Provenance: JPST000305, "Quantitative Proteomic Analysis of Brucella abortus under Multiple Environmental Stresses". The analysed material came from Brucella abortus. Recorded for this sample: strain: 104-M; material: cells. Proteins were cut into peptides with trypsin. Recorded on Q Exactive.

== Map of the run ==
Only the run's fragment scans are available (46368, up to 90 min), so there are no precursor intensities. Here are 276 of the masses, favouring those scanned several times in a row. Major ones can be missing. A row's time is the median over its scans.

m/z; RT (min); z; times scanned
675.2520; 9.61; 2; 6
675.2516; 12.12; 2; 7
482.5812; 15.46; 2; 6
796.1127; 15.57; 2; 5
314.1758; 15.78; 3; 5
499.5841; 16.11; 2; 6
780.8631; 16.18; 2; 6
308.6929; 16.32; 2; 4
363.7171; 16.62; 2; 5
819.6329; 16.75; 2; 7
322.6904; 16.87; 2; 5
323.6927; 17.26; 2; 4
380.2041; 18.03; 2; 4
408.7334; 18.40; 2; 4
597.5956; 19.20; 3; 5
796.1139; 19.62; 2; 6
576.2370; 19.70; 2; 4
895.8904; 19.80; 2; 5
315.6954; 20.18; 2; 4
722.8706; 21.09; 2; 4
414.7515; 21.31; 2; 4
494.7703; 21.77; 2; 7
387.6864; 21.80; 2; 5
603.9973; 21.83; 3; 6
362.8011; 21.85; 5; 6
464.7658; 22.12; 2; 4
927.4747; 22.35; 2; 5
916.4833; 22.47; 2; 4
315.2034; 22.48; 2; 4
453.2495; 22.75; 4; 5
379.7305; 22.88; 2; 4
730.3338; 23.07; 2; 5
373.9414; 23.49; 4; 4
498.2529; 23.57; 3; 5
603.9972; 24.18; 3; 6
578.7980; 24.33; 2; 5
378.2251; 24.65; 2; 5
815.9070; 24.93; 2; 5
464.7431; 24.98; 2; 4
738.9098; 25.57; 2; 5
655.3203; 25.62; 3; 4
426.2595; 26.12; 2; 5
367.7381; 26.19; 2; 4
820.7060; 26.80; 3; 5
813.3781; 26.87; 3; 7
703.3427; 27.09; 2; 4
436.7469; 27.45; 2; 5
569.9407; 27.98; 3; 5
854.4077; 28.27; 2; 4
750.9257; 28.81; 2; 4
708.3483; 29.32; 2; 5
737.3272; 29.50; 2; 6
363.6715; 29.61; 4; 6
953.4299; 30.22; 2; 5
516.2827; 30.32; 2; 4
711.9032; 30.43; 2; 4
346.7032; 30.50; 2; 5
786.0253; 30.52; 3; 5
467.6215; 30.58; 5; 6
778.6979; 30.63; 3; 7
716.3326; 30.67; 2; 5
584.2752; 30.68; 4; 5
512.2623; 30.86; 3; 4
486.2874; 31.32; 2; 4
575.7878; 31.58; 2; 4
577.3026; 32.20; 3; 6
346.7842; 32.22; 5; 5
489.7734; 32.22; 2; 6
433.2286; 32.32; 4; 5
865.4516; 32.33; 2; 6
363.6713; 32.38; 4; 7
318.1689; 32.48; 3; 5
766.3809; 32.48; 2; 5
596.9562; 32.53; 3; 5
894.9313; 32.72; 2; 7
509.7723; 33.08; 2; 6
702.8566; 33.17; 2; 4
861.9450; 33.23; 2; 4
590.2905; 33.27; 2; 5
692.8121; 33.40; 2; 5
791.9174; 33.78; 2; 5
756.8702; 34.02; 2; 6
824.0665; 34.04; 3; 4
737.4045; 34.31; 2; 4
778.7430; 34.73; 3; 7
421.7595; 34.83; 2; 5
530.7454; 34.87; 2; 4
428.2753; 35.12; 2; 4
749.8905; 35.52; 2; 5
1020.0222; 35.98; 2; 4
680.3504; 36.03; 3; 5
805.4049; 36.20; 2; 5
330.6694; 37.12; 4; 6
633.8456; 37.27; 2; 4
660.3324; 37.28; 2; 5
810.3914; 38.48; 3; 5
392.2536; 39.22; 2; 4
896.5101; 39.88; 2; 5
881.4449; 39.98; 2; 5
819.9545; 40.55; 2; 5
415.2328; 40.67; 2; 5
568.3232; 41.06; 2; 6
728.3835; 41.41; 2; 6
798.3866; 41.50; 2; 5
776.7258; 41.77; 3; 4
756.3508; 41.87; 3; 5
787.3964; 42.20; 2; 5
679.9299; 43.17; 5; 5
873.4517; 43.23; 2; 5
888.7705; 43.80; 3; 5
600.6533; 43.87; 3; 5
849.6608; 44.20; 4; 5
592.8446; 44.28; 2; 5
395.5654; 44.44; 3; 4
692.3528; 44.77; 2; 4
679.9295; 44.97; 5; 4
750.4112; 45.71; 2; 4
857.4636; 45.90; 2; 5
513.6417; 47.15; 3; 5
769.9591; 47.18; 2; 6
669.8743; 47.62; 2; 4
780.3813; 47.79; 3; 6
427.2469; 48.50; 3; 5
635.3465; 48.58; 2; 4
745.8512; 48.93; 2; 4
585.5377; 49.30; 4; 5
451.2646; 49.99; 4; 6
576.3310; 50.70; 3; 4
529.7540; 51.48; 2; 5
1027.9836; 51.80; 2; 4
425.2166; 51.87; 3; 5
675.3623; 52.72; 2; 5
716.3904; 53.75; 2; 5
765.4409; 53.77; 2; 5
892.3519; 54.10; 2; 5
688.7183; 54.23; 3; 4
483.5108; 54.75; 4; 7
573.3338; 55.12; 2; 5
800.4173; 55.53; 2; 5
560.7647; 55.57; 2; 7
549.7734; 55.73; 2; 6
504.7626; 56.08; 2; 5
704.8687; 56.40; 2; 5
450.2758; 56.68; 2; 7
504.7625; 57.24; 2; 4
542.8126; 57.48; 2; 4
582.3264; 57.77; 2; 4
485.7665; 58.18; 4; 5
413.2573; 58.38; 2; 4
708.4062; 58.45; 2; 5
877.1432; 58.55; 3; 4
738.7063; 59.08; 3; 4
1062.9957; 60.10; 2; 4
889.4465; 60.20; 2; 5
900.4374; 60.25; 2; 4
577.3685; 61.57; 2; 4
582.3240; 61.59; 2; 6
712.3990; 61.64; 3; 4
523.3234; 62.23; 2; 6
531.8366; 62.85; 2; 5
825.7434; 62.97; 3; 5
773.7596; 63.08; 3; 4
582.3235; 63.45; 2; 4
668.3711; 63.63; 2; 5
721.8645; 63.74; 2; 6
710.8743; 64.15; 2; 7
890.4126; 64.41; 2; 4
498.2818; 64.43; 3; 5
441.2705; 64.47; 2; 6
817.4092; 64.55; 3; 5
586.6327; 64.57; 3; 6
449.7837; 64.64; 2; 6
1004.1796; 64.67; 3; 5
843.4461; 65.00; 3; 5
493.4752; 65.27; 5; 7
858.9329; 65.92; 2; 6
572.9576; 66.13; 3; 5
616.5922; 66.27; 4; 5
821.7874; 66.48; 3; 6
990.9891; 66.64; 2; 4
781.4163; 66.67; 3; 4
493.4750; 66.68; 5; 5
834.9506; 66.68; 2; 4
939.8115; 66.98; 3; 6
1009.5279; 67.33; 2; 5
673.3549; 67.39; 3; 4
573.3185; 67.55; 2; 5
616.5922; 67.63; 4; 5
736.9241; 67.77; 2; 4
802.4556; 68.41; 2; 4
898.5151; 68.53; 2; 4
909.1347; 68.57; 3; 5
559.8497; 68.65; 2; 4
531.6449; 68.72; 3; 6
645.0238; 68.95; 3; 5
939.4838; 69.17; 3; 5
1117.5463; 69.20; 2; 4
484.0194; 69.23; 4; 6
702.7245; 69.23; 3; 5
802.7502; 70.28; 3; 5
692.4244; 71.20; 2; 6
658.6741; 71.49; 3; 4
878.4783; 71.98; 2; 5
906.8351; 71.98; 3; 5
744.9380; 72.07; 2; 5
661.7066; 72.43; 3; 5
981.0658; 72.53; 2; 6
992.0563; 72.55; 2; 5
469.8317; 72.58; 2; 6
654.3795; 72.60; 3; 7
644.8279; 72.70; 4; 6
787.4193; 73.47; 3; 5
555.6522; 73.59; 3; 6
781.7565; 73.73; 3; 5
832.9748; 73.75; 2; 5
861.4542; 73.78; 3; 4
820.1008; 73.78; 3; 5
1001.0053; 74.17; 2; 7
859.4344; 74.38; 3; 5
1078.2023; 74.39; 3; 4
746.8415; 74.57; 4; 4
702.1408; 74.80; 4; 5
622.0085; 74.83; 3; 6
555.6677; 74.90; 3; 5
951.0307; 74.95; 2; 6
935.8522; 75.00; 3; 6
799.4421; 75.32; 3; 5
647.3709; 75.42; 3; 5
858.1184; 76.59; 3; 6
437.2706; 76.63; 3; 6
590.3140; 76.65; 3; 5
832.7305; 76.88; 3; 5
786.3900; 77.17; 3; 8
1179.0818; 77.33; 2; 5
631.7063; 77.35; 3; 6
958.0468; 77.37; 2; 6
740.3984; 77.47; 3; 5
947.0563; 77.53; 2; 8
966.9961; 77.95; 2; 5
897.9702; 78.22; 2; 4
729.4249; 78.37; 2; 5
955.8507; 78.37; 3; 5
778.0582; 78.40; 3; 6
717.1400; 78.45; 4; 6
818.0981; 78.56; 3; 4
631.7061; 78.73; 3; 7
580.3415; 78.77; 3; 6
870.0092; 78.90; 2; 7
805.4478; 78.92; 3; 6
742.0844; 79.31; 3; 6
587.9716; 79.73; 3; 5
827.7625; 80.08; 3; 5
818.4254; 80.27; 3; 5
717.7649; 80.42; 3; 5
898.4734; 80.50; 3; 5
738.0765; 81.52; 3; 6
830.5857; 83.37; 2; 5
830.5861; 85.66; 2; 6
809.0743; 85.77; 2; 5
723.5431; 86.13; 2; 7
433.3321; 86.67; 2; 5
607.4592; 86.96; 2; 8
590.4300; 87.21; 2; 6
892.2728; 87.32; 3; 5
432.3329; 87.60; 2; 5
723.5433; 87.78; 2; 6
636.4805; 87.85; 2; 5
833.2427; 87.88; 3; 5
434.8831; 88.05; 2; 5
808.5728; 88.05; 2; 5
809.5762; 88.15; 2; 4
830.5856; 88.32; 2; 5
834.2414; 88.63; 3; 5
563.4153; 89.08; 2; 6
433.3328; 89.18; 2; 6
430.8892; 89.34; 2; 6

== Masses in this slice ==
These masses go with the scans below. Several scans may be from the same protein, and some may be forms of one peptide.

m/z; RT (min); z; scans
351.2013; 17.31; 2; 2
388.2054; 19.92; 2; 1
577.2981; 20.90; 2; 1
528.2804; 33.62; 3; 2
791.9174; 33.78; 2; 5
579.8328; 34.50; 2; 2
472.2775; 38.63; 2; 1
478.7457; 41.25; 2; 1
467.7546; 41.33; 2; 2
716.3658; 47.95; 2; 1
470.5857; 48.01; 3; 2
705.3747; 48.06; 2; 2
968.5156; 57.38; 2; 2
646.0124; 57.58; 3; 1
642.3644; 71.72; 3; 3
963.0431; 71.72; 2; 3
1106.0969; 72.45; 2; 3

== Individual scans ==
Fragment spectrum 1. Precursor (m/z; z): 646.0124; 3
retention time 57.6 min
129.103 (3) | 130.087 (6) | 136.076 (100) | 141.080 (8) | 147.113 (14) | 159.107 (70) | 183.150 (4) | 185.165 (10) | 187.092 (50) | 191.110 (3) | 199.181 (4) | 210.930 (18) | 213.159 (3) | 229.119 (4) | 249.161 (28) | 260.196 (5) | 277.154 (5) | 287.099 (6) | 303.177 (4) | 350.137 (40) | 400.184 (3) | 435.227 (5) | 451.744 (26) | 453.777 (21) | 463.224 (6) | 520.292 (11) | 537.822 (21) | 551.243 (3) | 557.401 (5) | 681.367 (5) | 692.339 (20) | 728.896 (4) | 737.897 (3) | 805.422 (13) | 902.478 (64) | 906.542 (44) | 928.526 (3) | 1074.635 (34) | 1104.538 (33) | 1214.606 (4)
Labelled peaks:
  129.103 y1-18
  130.087 y1-17
  136.076 imm. Y
  147.113 y1
  229.119 int LD
  249.161 int YI-28
  260.196 y2
  277.154 int YI
  287.099 int DGN
  350.137 b3
  400.184 int LDGN
  435.227 a4
  453.777 y8^2+
  463.224 b4
  537.822 y10^2+
  557.401 y5
  728.896 y14-17^2+
  906.542 y8
  1074.635 y10
Ranked matches:
1. GEYILDGNPAPHDILAIK (90%)
Probably co-isolated: SVSDPLGDMLTR (2+), giving y4 520.292, y6 692.339, y7 805.422, y8 902.478, y10 1104.538

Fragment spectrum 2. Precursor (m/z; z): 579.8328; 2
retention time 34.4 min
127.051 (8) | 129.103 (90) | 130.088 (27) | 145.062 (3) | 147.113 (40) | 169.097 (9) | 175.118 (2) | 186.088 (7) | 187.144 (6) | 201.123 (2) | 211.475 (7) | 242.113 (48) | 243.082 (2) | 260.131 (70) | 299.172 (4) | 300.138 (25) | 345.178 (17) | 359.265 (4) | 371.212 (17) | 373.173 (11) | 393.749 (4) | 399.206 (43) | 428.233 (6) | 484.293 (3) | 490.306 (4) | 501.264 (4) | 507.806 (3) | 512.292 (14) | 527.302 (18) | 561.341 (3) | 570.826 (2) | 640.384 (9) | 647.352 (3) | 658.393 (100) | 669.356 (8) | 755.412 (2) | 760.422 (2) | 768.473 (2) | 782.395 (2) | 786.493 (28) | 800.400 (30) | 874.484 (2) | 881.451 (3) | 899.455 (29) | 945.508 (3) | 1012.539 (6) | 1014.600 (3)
Labelled peaks:
  127.051 b2-18
  129.103 y1-18
  130.088 y1-17
  145.062 b2
  147.113 y1
  169.097 int PA
  300.138 int PAM
  345.178 a4
  359.265 y3
  373.173 b4
  393.749 y7^2+
  399.206 int PAMV
  428.233 int KPAM
  490.306 y4
  501.264 b5
  507.806 y9^2+
  512.292 int PAMVI
  561.341 y5
  570.826 prec-18^2+
  658.393 y6
  669.356 b7
  782.395 b8-18
  786.493 y7
  800.400 b8
  881.451 b9-18
  899.455 b9
  1012.539 b10
  1014.600 y9
Ranked matches:
1. GSDLKPAMVIK (99%)

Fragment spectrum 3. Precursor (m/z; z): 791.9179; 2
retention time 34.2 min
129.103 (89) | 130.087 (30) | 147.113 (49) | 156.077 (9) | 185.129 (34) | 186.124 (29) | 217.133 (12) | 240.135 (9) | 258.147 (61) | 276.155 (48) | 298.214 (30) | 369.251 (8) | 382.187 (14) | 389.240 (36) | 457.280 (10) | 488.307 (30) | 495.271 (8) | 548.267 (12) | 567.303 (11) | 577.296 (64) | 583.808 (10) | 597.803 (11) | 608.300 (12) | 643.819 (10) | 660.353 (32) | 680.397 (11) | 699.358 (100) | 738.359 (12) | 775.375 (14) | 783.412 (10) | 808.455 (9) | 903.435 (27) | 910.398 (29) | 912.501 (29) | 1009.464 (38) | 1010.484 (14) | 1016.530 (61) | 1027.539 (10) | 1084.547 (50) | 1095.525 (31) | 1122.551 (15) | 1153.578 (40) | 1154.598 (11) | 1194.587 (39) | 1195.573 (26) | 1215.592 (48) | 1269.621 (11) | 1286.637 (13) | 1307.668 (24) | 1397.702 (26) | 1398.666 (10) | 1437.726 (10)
Labelled peaks:
  129.103 y1-18
  130.087 y1-17
  147.113 y1
  186.124 b2
  258.147 y2-18
  276.155 y2
  382.187 int PFH
  389.240 y3
  488.307 y4
  495.271 int PFHL
  548.267 b10^2+
  567.303 b5
  577.296 y10^2+
  597.803 b11^2+
  660.353 y6
  680.397 b6
  699.358 y12^2+
  738.359 int PFHLQD
  775.375 y7
  783.412 prec-17^2+
  808.455 b7
  903.435 y8
  1016.530 y9
  1095.525 b10
  1153.578 y10
  1194.587 b11
  1307.668 b12
  1397.702 y12
Ranked matches:
1. GKPFHLQDGDVIEK (99%)

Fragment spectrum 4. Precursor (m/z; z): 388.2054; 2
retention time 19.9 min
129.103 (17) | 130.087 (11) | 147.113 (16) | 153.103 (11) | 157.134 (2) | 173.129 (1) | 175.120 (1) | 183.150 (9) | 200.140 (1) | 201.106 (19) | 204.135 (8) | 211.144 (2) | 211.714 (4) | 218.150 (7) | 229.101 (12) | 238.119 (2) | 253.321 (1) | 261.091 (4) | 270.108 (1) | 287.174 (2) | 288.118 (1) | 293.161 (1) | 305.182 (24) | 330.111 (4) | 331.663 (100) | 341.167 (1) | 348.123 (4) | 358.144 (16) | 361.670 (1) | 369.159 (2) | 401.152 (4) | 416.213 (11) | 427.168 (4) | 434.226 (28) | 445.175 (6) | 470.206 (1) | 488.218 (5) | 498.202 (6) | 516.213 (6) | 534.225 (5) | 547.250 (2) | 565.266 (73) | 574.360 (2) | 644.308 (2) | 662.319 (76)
Labelled peaks:
  129.103 y1-18
  130.087 y1-17
  147.113 y1
  183.150 a2
  200.140 y2-18
  201.106 int PM-28
  211.144 b2
  218.150 y2
  229.101 int PM
  261.091 int ME
  270.108 int ESA-18
  287.174 y3-18
  288.118 int ESA
  305.182 y3
  330.111 int MES-18
  331.663 y6^2+
  348.123 int MES
  358.144 int PME
  416.213 y4-18
  434.226 y4
  445.175 int PMES
  516.213 int PMESA
  547.250 y5-18
  565.266 y5
  644.308 y6-18
  662.319 y6
Ranked matches:
1. LPMESAK (99%)

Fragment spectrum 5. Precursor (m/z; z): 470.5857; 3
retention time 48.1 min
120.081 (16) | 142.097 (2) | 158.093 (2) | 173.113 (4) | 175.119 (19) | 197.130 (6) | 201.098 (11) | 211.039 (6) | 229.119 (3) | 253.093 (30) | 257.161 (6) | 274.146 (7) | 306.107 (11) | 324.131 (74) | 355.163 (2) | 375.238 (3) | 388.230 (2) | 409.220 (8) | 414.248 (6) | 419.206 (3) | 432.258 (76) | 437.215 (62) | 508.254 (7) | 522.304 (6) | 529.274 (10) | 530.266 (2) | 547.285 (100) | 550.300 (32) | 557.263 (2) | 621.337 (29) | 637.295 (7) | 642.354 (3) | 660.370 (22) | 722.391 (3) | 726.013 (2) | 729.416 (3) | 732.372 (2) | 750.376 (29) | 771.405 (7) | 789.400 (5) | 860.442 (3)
Labelled peaks:
  158.093 y1-17
  175.119 y1
  229.119 int ID
  253.093 b2
  257.161 y2-17
  274.146 y5^2+
  324.131 b3
  375.238 y3
  409.220 a4
  414.248 y4-18
  419.206 b4-18
  432.258 y4
  437.215 b4
  522.304 a5
  529.274 y5-18
  547.285 y5
  550.300 b5
  621.337 b6
  642.354 y6-18
  660.370 y6
  732.372 b7-18
  750.376 b7
  771.405 y7-18
  860.442 y8
Ranked matches:
1. DHAIIAEIDGTVR (99%)

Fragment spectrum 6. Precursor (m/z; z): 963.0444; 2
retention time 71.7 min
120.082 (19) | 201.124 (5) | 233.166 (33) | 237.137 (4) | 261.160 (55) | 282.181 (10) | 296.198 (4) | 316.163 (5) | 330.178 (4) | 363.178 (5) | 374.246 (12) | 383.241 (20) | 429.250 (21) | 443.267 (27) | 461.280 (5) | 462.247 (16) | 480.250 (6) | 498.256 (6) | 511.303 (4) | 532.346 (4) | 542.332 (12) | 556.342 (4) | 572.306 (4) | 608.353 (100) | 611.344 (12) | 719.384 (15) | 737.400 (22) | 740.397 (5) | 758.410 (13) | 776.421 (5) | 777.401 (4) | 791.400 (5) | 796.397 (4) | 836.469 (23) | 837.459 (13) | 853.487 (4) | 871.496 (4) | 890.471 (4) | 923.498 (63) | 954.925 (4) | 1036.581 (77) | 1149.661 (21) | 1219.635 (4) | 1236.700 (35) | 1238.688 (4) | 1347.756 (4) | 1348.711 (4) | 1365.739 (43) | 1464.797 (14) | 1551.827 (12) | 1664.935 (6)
Labelled peaks:
  120.082 imm. F
  201.124 int LS
  233.166 a2
  237.137 int HV
  261.160 b2
  363.178 int PGAH
  374.246 b3
  383.241 y3
  443.267 b4-18
  461.280 b4
  462.247 y9^2+
  511.303 y5
  542.332 b5-18
  608.353 y6
  719.384 y7-18
  737.400 y7
  758.410 b7-18
  776.421 b7
  836.469 y8
  871.496 b8-18
  923.498 y9
  1036.581 y10
  1149.661 y11
  1236.700 y12
  1348.711 y13-17
  1365.739 y13
  1464.797 y14
  1551.827 y15
  1664.935 y16
Ranked matches:
1. FLLSVESILSVEPGAHVK (99%)

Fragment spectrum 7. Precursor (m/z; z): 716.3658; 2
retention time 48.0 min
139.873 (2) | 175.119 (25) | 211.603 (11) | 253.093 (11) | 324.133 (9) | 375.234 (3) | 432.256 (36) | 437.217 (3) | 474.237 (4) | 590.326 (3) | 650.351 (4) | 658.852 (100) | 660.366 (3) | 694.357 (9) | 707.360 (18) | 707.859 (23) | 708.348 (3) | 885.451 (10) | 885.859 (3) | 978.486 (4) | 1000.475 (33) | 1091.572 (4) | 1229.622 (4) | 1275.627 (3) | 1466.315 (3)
Relative to scan 5, this peptide measures about 21.98 Da heavier. Shared peaks include that scan's b2, b3, b4, y1, y3, y4 and y6.
Labelled peaks:
  175.119 y1
  253.093 b2
  324.133 b3
  375.234 y3
  432.256 y4
  437.217 b4
  590.326 y11^2+
  658.852 y12^2+
  660.366 y6
  707.360 prec-18^2+
  707.859 prec-17^2+
  885.451 b8
  978.486 y9-17
  1000.475 b9
  1091.572 y10-17
Ranked matches:
1. DHAIIAEIDGTVR plus a sodium ion in place of a proton (+21.982 Da), site not determined (90%)

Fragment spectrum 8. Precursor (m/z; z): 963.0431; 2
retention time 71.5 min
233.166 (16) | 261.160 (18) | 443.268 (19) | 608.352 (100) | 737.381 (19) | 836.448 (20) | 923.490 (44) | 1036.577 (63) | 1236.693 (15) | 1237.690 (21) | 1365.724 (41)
Same precursor as scan 6 and at about the same time. The peaks in common include scan 6's b2, y6, y9, y10, y12 and y13.
Labelled peaks:
  233.166 a2
  261.160 b2
  443.268 b4-18
  608.352 y6
  737.381 y7
  836.448 y8
  923.490 y9
  1036.577 y10
  1236.693 y12
  1237.690 y12 isotope
  1365.724 y13
Ranked matches:
1. FLLSVESILSVEPGAHVK (90%)

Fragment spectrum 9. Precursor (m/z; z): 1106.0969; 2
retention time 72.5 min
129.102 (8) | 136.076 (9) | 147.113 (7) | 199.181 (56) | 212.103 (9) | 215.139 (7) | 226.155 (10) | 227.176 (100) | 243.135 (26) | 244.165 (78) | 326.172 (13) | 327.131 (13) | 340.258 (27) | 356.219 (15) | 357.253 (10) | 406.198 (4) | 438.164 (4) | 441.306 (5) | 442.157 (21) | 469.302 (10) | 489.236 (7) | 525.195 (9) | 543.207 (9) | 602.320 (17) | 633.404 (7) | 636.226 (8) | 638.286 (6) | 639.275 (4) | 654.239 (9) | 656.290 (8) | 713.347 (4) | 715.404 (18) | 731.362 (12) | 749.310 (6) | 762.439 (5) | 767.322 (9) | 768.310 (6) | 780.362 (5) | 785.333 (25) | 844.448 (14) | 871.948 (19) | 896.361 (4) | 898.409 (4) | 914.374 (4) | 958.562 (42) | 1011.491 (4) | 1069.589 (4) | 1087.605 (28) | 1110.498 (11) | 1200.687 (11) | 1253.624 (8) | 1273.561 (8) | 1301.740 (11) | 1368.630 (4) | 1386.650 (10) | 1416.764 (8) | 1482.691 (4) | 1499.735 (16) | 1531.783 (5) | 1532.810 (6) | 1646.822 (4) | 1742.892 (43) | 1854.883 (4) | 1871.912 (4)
Labelled peaks:
  129.102 y1-18
  136.076 imm. Y
  147.113 y1
  199.181 a2
  212.103 int PN
  215.139 int TI
  226.155 y2-18
  227.176 b2
  243.135 int IE
  244.165 y2
  326.172 int EPV
  327.131 int PND
  340.258 b3
  356.219 int IIE
  357.253 y3
  406.198 int EYL
  441.306 a4
  442.157 int PNDD
  469.302 b4
  489.236 int PVEY
  543.207 int PNDDT
  602.320 int PVEYL
  633.404 y5
  656.290 int PNDDTI
  715.404 int PVEYLI
  762.439 y6
  871.948 y15^2+
  958.562 y8
  1011.491 b9
  1069.589 y9-18
  1087.605 y9
  1200.687 y10
  1253.624 b11
  1301.740 y11
  1416.764 y12
  1531.783 y13
  1742.892 y15
  1854.883 y16-17
  1871.912 y16
Ranked matches:
1. IIIEPNDDTIEPVEYLIPK (99%)

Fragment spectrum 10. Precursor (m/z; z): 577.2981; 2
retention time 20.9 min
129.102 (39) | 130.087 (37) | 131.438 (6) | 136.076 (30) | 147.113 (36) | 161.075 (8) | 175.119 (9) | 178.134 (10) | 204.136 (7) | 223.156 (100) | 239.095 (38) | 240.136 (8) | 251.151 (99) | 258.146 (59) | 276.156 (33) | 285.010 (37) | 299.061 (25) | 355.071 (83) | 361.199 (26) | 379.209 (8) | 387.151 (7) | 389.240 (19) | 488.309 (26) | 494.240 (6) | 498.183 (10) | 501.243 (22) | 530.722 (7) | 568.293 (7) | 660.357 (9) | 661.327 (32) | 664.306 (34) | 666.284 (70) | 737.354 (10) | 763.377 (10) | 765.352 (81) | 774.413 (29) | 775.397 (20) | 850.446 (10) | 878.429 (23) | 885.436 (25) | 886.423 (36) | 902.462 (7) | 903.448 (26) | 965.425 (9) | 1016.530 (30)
Against scan 3, the neutral mass is about 429.24 Da lighter. The peaks in common include scan 3's y1, y2, y3, y4, y6, y8 and y9. Moved by the same mass: scan 3's b6 to 251.151 (b2 here), b7 to 379.209 (b3 here), b10 to 666.284 (b6 here), b11 to 765.352 (b7 here), b12 to 878.429 (b8 here).
Labelled peaks:
  129.102 y1-18
  130.087 y1-17
  147.113 y1
  223.156 a2
  251.151 b2
  258.146 y2-18
  276.156 y2
  361.199 b3-18
  379.209 b3
  387.151 int DGDV
  389.240 y3
  488.309 y4
  494.240 b4
  568.293 prec-18^2+
  660.357 y6
  666.284 b6
  737.354 a7
  765.352 b7
  850.446 a8
  878.429 b8
  885.436 y8-18
  886.423 y8-17
  903.448 y8
  1016.530 y9
Ranked matches:
1. HLQDGDVIEK (99%)

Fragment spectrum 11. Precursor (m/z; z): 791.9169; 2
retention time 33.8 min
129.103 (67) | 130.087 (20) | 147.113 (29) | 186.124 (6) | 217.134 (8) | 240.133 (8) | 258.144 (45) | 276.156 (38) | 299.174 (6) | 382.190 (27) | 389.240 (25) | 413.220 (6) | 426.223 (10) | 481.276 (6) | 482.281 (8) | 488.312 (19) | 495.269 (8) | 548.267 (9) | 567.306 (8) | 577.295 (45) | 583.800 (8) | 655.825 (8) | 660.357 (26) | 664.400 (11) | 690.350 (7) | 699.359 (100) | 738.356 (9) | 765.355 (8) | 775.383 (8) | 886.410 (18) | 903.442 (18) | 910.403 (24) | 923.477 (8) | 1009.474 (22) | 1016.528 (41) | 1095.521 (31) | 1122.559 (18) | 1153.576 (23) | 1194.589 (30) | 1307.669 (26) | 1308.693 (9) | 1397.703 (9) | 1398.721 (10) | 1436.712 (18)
The same precursor as scan 3 and at about the same time. The peaks in common include that scan's y6, y7, y8, y9, y10, y10^2+, y12 and y12^2+.
Labelled peaks:
  129.103 y1-18
  130.087 y1-17
  147.113 y1
  186.124 b2
  258.144 y2-18
  276.156 y2
  382.190 int PFH
  389.240 y3
  413.220 b4-17
  488.312 y4
  495.269 int PFHL
  548.267 b10^2+
  567.306 b5
  577.295 y10^2+
  660.357 y6
  690.350 y12-18^2+
  699.359 y12^2+
  738.356 int PFHLQD
  775.383 y7
  886.410 y8-17
  903.442 y8
  923.477 b8
  1016.528 y9
  1095.521 b10
  1153.576 y10
  1194.589 b11
  1307.669 b12
  1397.703 y12
  1436.712 b13
Ranked matches:
1. GKPFHLQDGDVIEK (99%)

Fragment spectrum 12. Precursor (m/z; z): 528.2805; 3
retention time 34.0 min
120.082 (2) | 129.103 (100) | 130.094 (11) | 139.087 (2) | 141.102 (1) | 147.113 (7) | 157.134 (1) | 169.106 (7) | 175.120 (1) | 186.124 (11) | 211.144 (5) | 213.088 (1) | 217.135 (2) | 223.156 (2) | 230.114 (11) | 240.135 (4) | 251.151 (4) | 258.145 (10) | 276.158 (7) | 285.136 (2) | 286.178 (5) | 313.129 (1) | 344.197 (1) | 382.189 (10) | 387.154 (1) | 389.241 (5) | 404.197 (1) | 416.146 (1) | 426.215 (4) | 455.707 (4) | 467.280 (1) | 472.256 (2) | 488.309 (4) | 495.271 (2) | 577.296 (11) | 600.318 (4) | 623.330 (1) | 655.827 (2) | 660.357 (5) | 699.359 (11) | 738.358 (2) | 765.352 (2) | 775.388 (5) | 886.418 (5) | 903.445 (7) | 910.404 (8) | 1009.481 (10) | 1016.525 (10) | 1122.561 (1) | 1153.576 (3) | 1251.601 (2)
The same neutral mass as scan 11, at another charge and at about the same time. The peaks in common include that scan's y4, y6, y7, y8, y9, y10, y10^2+ and y12^2+.
Labelled peaks:
  120.082 imm. F
  129.103 y1-18
  147.113 y1
  186.124 b2
  258.145 y2-18
  276.158 y2
  382.189 int PFH
  387.154 int DGDV
  389.241 y3
  488.309 y4
  495.271 int PFHL
  577.296 y10^2+
  623.330 int PFHLQ
  660.357 y6
  699.359 y12^2+
  738.358 int PFHLQD
  775.388 y7
  886.418 y8-17
  903.445 y8
  1016.525 y9
  1153.576 y10
Ranked matches:
1. GKPFHLQDGDVIEK (99%)

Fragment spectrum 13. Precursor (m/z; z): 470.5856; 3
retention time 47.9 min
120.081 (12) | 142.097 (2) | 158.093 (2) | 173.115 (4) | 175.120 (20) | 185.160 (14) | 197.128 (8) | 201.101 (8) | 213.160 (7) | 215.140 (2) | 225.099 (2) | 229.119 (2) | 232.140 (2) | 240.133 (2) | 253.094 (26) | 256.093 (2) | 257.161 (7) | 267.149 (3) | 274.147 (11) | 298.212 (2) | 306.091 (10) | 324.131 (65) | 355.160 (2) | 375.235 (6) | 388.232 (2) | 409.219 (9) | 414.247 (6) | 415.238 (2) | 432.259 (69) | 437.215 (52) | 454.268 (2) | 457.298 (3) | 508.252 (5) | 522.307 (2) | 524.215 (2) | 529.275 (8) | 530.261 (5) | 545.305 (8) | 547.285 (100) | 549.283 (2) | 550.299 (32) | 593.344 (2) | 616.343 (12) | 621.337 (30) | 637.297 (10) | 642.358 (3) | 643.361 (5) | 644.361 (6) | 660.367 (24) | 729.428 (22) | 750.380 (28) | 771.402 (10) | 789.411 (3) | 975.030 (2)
The same precursor as scan 5 and at about the same time. The peaks in common include scan 5's b6, b7, y1, y3, y4, y5, y5^2+ and y6.
Labelled peaks:
  158.093 y1-17
  175.120 y1
  225.099 a2
  229.119 int ID
  253.094 b2
  257.161 y2-17
  274.147 y5^2+
  298.212 int AII
  324.131 b3
  375.235 y3
  409.219 a4
  414.247 y4-18
  432.259 y4
  437.215 b4
  522.307 a5
  529.275 y5-18
  530.261 y5-17
  547.285 y5
  550.299 b5
  593.344 a6
  621.337 b6
  642.358 y6-18
  660.367 y6
  750.380 b7
  771.402 y7-18
  789.411 y7
Ranked matches:
1. DHAIIAEIDGTVR (99%)

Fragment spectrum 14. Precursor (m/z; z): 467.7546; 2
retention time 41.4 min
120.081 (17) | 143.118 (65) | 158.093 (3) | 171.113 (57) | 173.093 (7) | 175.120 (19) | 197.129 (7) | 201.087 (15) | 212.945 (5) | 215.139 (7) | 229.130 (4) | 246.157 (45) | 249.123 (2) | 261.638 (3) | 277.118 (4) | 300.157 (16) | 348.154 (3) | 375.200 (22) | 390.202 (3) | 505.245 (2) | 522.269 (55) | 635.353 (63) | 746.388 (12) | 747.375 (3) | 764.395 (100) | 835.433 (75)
Labelled peaks:
  120.081 imm. F
  143.118 a2
  158.093 y1-17
  171.113 b2
  173.093 int AE-28
  175.120 y1
  201.087 int AE
  229.130 y2-17
  246.157 y2
  249.123 int FE-28
  261.638 y4^2+
  277.118 int FE
  300.157 b3
  348.154 int FEA
  375.200 y3
  390.202 int ELF
  505.245 y4-17
  522.269 y4
  635.353 y5
  746.388 y6-18
  747.375 y6-17
  764.395 y6
  835.433 y7
Ranked matches:
1. VAELFEAR (99%)

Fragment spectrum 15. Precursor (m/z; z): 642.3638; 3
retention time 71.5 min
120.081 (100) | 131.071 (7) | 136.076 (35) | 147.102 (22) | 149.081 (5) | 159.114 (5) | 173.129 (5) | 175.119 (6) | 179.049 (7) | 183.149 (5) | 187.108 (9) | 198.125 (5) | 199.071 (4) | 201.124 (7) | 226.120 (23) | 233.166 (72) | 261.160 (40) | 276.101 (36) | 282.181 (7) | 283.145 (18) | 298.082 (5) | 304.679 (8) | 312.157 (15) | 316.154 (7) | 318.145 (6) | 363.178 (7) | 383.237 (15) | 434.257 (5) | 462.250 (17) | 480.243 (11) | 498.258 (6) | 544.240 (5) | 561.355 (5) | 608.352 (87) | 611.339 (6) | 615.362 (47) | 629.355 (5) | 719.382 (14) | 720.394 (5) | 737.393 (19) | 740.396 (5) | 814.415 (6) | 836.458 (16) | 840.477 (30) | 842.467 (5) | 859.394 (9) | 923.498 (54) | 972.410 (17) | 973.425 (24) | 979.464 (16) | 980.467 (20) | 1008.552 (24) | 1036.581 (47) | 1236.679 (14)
The same neutral mass as scan 8, in a different charge state and at about the same time. The peaks in common include that scan's b2, y6, y7, y8, y9, y10 and y12.
Labelled peaks:
  120.081 imm. F
  159.114 int SV-28
  173.129 int LS-28
  187.108 int SV
  201.124 int LS
  226.120 int PGA
  233.166 a2
  261.160 b2
  304.679 y6^2+
  363.178 int PGAH
  383.237 y3
  462.250 y9^2+
  608.352 y6
  719.382 y7-18
  737.393 y7
  836.458 y8
  923.498 y9
  1036.581 y10
  1236.679 y12
Ranked matches:
1. FLLSVESILSVEPGAHVK (90%)

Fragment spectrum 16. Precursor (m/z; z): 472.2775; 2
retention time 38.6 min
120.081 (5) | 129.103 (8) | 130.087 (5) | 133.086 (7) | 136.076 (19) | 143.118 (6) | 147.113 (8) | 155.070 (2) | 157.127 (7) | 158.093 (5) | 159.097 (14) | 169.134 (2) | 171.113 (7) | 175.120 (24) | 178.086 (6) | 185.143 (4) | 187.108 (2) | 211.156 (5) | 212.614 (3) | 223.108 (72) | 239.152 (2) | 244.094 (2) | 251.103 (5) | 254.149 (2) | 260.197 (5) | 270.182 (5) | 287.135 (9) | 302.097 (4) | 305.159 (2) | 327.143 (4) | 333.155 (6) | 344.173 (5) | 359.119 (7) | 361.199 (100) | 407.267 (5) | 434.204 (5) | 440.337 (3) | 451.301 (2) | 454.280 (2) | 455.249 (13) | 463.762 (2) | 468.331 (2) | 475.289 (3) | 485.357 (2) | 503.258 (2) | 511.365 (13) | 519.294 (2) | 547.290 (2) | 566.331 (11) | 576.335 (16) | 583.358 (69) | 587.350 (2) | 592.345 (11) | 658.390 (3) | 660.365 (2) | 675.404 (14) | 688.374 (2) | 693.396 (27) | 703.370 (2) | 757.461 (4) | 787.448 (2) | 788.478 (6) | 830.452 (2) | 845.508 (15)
Labelled peaks:
  158.093 y1-17
  175.120 y1
  239.152 b2-17
  344.173 y2-17
  361.199 y2
  440.337 a4
  451.301 b4-17
  463.762 prec-17^2+
  468.331 b4
  566.331 b5-17
  583.358 b5
  688.374 y5
  787.448 y6
Ranked matches:
1. RVVIDWR (99%)

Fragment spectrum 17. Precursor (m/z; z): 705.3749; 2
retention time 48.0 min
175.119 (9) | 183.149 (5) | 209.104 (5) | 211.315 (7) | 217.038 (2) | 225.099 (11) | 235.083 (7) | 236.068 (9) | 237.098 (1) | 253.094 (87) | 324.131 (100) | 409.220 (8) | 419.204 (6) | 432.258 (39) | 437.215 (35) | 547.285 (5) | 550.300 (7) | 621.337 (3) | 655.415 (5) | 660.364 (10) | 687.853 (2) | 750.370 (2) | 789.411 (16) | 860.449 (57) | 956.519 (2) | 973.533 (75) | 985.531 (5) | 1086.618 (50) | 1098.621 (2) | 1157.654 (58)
Same neutral mass as scan 5, at another charge and at about the same time. Shared peaks include scan 5's b4, b5, b6, y1, y4, y5, y6 and y8.
Labelled peaks:
  175.119 y1
  209.104 int HA
  225.099 a2
  235.083 b2-18
  253.094 b2
  324.131 b3
  409.220 a4
  419.204 b4-18
  432.258 y4
  437.215 b4
  547.285 y5
  550.300 b5
  621.337 b6
  660.364 y6
  789.411 y7
  860.449 y8
  973.533 y9
  1086.618 y10
  1157.654 y11
Ranked matches:
1. DHAIIAEIDGTVR (99%)

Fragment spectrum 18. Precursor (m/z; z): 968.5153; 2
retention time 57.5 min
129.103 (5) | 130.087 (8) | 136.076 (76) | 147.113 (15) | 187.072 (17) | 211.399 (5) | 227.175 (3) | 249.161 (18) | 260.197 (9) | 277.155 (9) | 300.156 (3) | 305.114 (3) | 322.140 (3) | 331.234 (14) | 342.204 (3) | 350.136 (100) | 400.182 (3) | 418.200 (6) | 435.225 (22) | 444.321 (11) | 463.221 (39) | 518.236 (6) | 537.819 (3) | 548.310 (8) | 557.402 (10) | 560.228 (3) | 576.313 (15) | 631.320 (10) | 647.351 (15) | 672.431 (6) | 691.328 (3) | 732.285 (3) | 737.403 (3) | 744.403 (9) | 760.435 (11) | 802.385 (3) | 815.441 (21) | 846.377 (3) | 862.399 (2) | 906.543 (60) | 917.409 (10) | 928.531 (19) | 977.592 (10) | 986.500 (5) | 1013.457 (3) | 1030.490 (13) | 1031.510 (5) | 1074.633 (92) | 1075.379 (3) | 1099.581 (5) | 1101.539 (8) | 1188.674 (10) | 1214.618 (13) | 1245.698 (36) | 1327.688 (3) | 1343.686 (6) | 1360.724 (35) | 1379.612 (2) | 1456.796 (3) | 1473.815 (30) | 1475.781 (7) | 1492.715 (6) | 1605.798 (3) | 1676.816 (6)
The same neutral mass as scan 1, in a different charge state and at about the same time. Shared peaks include scan 1's b3, b4, y1, y2, y5, y8, y10 and y10^2+.
Labelled peaks:
  129.103 y1-18
  130.087 y1-17
  136.076 imm. Y
  147.113 y1
  187.072 b2
  227.175 int IL
  249.161 int YI-28
  260.197 y2
  277.155 int YI
  322.140 a3
  331.234 y3
  342.204 int ILD
  350.136 b3
  400.182 int LDGN
  435.225 a4
  444.321 y4
  463.221 b4
  518.236 int PAPHD
  537.819 y10^2+
  548.310 a5
  557.402 y5
  576.313 b5
  631.320 int PAPHDI
  647.351 int PHDILA
  672.431 y6
  691.328 b6
  737.403 y14^2+
  862.399 b8
  906.543 y8
  977.592 y9
  1013.457 b10-17
  1030.490 b10
  1074.633 y10
  1188.674 y11
  1245.698 y12
  1343.686 y13-17
  1360.724 y13
  1379.612 b13
  1456.796 y14-17
  1473.815 y14
  1492.715 b14
  1605.798 b15
  1676.816 b16
Ranked matches:
1. GEYILDGNPAPHDILAIK (99%)

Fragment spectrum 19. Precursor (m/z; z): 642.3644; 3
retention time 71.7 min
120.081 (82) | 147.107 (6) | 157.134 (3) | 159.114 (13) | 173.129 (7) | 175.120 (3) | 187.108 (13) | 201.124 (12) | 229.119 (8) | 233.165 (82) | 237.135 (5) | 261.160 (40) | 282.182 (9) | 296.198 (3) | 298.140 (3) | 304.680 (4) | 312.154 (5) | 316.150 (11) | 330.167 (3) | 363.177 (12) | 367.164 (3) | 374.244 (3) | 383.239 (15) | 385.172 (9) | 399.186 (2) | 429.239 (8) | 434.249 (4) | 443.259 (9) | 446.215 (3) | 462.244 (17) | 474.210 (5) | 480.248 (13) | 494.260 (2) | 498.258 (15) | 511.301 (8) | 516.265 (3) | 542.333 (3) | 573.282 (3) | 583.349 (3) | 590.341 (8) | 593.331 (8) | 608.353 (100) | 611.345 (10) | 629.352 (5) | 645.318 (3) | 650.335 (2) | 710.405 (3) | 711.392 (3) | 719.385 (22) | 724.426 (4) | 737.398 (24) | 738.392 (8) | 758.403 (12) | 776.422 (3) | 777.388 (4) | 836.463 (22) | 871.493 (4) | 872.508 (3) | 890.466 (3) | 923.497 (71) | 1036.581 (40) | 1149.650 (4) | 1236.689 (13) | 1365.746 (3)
The same neutral mass as scan 8, in a different charge state and at about the same time. Recurring here: scan 8's b2, y6, y7, y8, y9, y10, y12 and y13.
Labelled peaks:
  120.081 imm. F
  159.114 int SV-28
  173.129 int LS-28
  187.108 int SV
  201.124 int LS
  229.119 int VE
  233.165 a2
  237.135 int HV
  261.160 b2
  298.140 int SVE-18
  304.680 y6^2+
  312.154 int ESI-18
  316.150 int SVE
  330.167 int ESI
  363.177 int PGAH
  374.244 b3
  383.239 y3
  429.239 int LSVE
  443.259 b4-18
  462.244 y9^2+
  511.301 y5
  542.333 b5-18
  608.353 y6
  719.385 y7-18
  737.398 y7
  758.403 b7-18
  776.422 b7
  836.463 y8
  871.493 b8-18
  923.497 y9
  1036.581 y10
  1149.650 y11
  1236.689 y12
  1365.746 y13
Ranked matches:
1. FLLSVESILSVEPGAHVK (99%)

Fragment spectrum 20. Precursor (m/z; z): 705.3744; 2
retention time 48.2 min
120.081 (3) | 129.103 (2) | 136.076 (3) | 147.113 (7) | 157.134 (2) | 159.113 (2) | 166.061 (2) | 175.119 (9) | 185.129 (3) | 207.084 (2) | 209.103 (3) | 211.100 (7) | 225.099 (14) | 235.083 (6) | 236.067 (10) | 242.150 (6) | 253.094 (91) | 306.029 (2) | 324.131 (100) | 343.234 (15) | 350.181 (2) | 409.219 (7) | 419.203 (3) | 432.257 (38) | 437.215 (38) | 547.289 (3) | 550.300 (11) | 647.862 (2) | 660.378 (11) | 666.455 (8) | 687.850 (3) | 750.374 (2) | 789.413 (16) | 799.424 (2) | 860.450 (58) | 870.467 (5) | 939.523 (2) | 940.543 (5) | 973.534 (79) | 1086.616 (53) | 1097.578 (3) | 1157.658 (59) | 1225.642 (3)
Same neutral mass as scan 13, at another charge and at about the same time. Shared peaks include that scan's b3, b4, b5, b7, y1, y4, y5 and y7.
Labelled peaks:
  157.134 int AI-28
  175.119 y1
  185.129 int AI
  209.103 int HA
  225.099 a2
  235.083 b2-18
  253.094 b2
  324.131 b3
  409.219 a4
  419.203 b4-18
  432.257 y4
  437.215 b4
  547.289 y5
  550.300 b5
  647.862 y12^2+
  750.374 b7
  789.413 y7
  860.450 y8
  973.534 y9
  1086.616 y10
  1157.658 y11
Ranked matches:
1. DHAIIAEIDGTVR (99%)

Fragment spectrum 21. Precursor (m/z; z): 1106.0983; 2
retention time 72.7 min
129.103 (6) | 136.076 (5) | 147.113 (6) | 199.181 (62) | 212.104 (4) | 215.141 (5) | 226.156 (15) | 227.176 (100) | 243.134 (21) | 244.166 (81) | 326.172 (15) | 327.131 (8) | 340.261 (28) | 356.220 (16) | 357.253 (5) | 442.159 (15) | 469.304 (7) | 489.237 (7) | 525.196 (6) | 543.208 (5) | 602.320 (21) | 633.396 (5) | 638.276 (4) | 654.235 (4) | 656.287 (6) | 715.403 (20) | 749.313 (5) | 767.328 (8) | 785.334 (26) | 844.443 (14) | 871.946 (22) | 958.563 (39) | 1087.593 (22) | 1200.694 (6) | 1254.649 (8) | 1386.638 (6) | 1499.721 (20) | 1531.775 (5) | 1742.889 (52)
The same precursor as scan 9 and at about the same time. Recurring here: that scan's y3, y5, y8, y9, y10, y13, y15 and y15^2+.
Labelled peaks:
  129.103 y1-18
  136.076 imm. Y
  147.113 y1
  199.181 a2
  212.104 int PN
  215.141 int TI
  226.156 y2-18
  227.176 b2
  243.134 int IE
  244.166 y2
  326.172 int EPV
  327.131 int PND
  340.261 b3
  356.220 int IIE
  357.253 y3
  442.159 int PNDD
  469.304 b4
  489.237 int PVEY
  543.208 int PNDDT
  602.320 int PVEYL
  633.396 y5
  656.287 int PNDDTI
  715.403 int PVEYLI
  871.946 y15^2+
  958.563 y8
  1087.593 y9
  1200.694 y10
  1531.775 y13
  1742.889 y15
Ranked matches:
1. IIIEPNDDTIEPVEYLIPK (99%)

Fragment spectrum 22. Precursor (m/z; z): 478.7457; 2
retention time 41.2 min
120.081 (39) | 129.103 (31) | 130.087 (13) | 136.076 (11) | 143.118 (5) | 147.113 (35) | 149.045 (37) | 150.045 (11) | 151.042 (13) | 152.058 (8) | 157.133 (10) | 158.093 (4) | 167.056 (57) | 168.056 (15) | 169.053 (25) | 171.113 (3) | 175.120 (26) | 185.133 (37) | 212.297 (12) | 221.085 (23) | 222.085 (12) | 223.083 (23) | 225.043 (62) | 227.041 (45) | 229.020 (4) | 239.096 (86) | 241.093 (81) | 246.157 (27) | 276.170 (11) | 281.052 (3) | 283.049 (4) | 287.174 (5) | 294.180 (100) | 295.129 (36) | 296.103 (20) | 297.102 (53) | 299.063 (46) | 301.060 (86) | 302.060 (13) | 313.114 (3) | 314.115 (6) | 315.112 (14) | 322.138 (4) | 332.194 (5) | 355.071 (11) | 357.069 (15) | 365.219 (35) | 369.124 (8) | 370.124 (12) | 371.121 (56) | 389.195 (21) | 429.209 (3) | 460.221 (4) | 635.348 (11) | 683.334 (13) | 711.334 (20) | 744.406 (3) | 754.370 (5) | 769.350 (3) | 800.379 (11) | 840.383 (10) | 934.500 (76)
Labelled peaks:
  120.081 imm. F
  143.118 a2
  158.093 y1-17
  171.113 b2
  175.120 y1
  246.157 y2
  322.138 b3
  429.209 y7^2+
  635.348 y5
  683.334 a6
  711.334 b6
  769.350 y6-17
  840.383 y7-17
Ranked matches:
1. VAELFEAR + a sodium ion in place of a proton (+21.982 Da) (site open) (40%)

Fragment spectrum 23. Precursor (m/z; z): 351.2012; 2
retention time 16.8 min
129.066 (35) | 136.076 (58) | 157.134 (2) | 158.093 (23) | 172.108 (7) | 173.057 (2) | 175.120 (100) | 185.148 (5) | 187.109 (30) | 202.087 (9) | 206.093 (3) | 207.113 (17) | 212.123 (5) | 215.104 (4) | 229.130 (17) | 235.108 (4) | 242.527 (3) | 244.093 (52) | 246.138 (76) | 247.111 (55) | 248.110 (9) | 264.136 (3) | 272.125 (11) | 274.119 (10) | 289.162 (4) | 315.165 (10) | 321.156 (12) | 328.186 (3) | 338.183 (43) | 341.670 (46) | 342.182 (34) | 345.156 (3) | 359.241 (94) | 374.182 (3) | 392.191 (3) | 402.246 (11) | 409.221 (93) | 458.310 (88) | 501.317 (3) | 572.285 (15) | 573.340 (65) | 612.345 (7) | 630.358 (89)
Labelled peaks:
  129.066 b2
  158.093 y1-17
  173.057 int GD
  175.120 y1
  187.109 int DV-28
  215.104 int DV
  229.130 y2-17
  244.093 b3
  272.125 int GDV
  328.186 int DVI
  359.241 y3
  458.310 y4
  573.340 y5
  612.345 y6-18
  630.358 y6
Ranked matches:
1. AGDVIAR (60%)
2. AGDVLAR (35%)
Mass alone cannot separate the I and L versions.

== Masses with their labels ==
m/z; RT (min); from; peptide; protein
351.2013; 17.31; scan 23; AGDVIAR (I or L uncertain); rpoC
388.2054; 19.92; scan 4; LPMESAK; rpoC
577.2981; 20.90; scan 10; HLQDGDVIEK; rpoC
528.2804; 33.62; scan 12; GKPFHLQDGDVIEK; rpoC
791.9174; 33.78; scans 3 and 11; GKPFHLQDGDVIEK; rpoC
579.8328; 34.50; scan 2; GSDLKPAMVIK; rpoC
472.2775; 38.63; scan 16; RVVIDWR; rpoC
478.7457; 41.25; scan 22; VAELFEAR with a sodium ion in place of a proton (+21.982 Da); the site is not settled (only a guess); rpoC, if the peptide is right
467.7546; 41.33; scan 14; VAELFEAR; rpoC
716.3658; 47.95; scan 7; DHAIIAEIDGTVR with a sodium ion in place of a proton (+21.982 Da); the site is not settled; rpoC
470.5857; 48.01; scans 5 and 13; DHAIIAEIDGTVR; rpoC
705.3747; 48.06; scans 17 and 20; DHAIIAEIDGTVR; rpoC
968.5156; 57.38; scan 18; GEYILDGNPAPHDILAIK; rpoC
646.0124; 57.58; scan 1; GEYILDGNPAPHDILAIK; rpoC
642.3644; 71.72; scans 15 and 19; FLLSVESILSVEPGAHVK; rpoC
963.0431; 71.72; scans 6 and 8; FLLSVESILSVEPGAHVK; rpoC
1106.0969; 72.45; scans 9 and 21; IIIEPNDDTIEPVEYLIPK; rpoC

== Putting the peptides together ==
- Scans 1, 2, 3, 4, 5, 6, 7, 8, 9, 10, 11, 12, 13, 14, 15, 16, 17, 18, 19, 20, 21 and 23: 11 peptides of DNA-directed RNA polymerase subunit beta' (rpoC, Q57CP9). These scans cover residues 1055-1061, 1066-1076, 1093-1124, 1135-1142, 1146-1158 and 1169-1219 of its 1400 residues. Scan 22 may belong here too.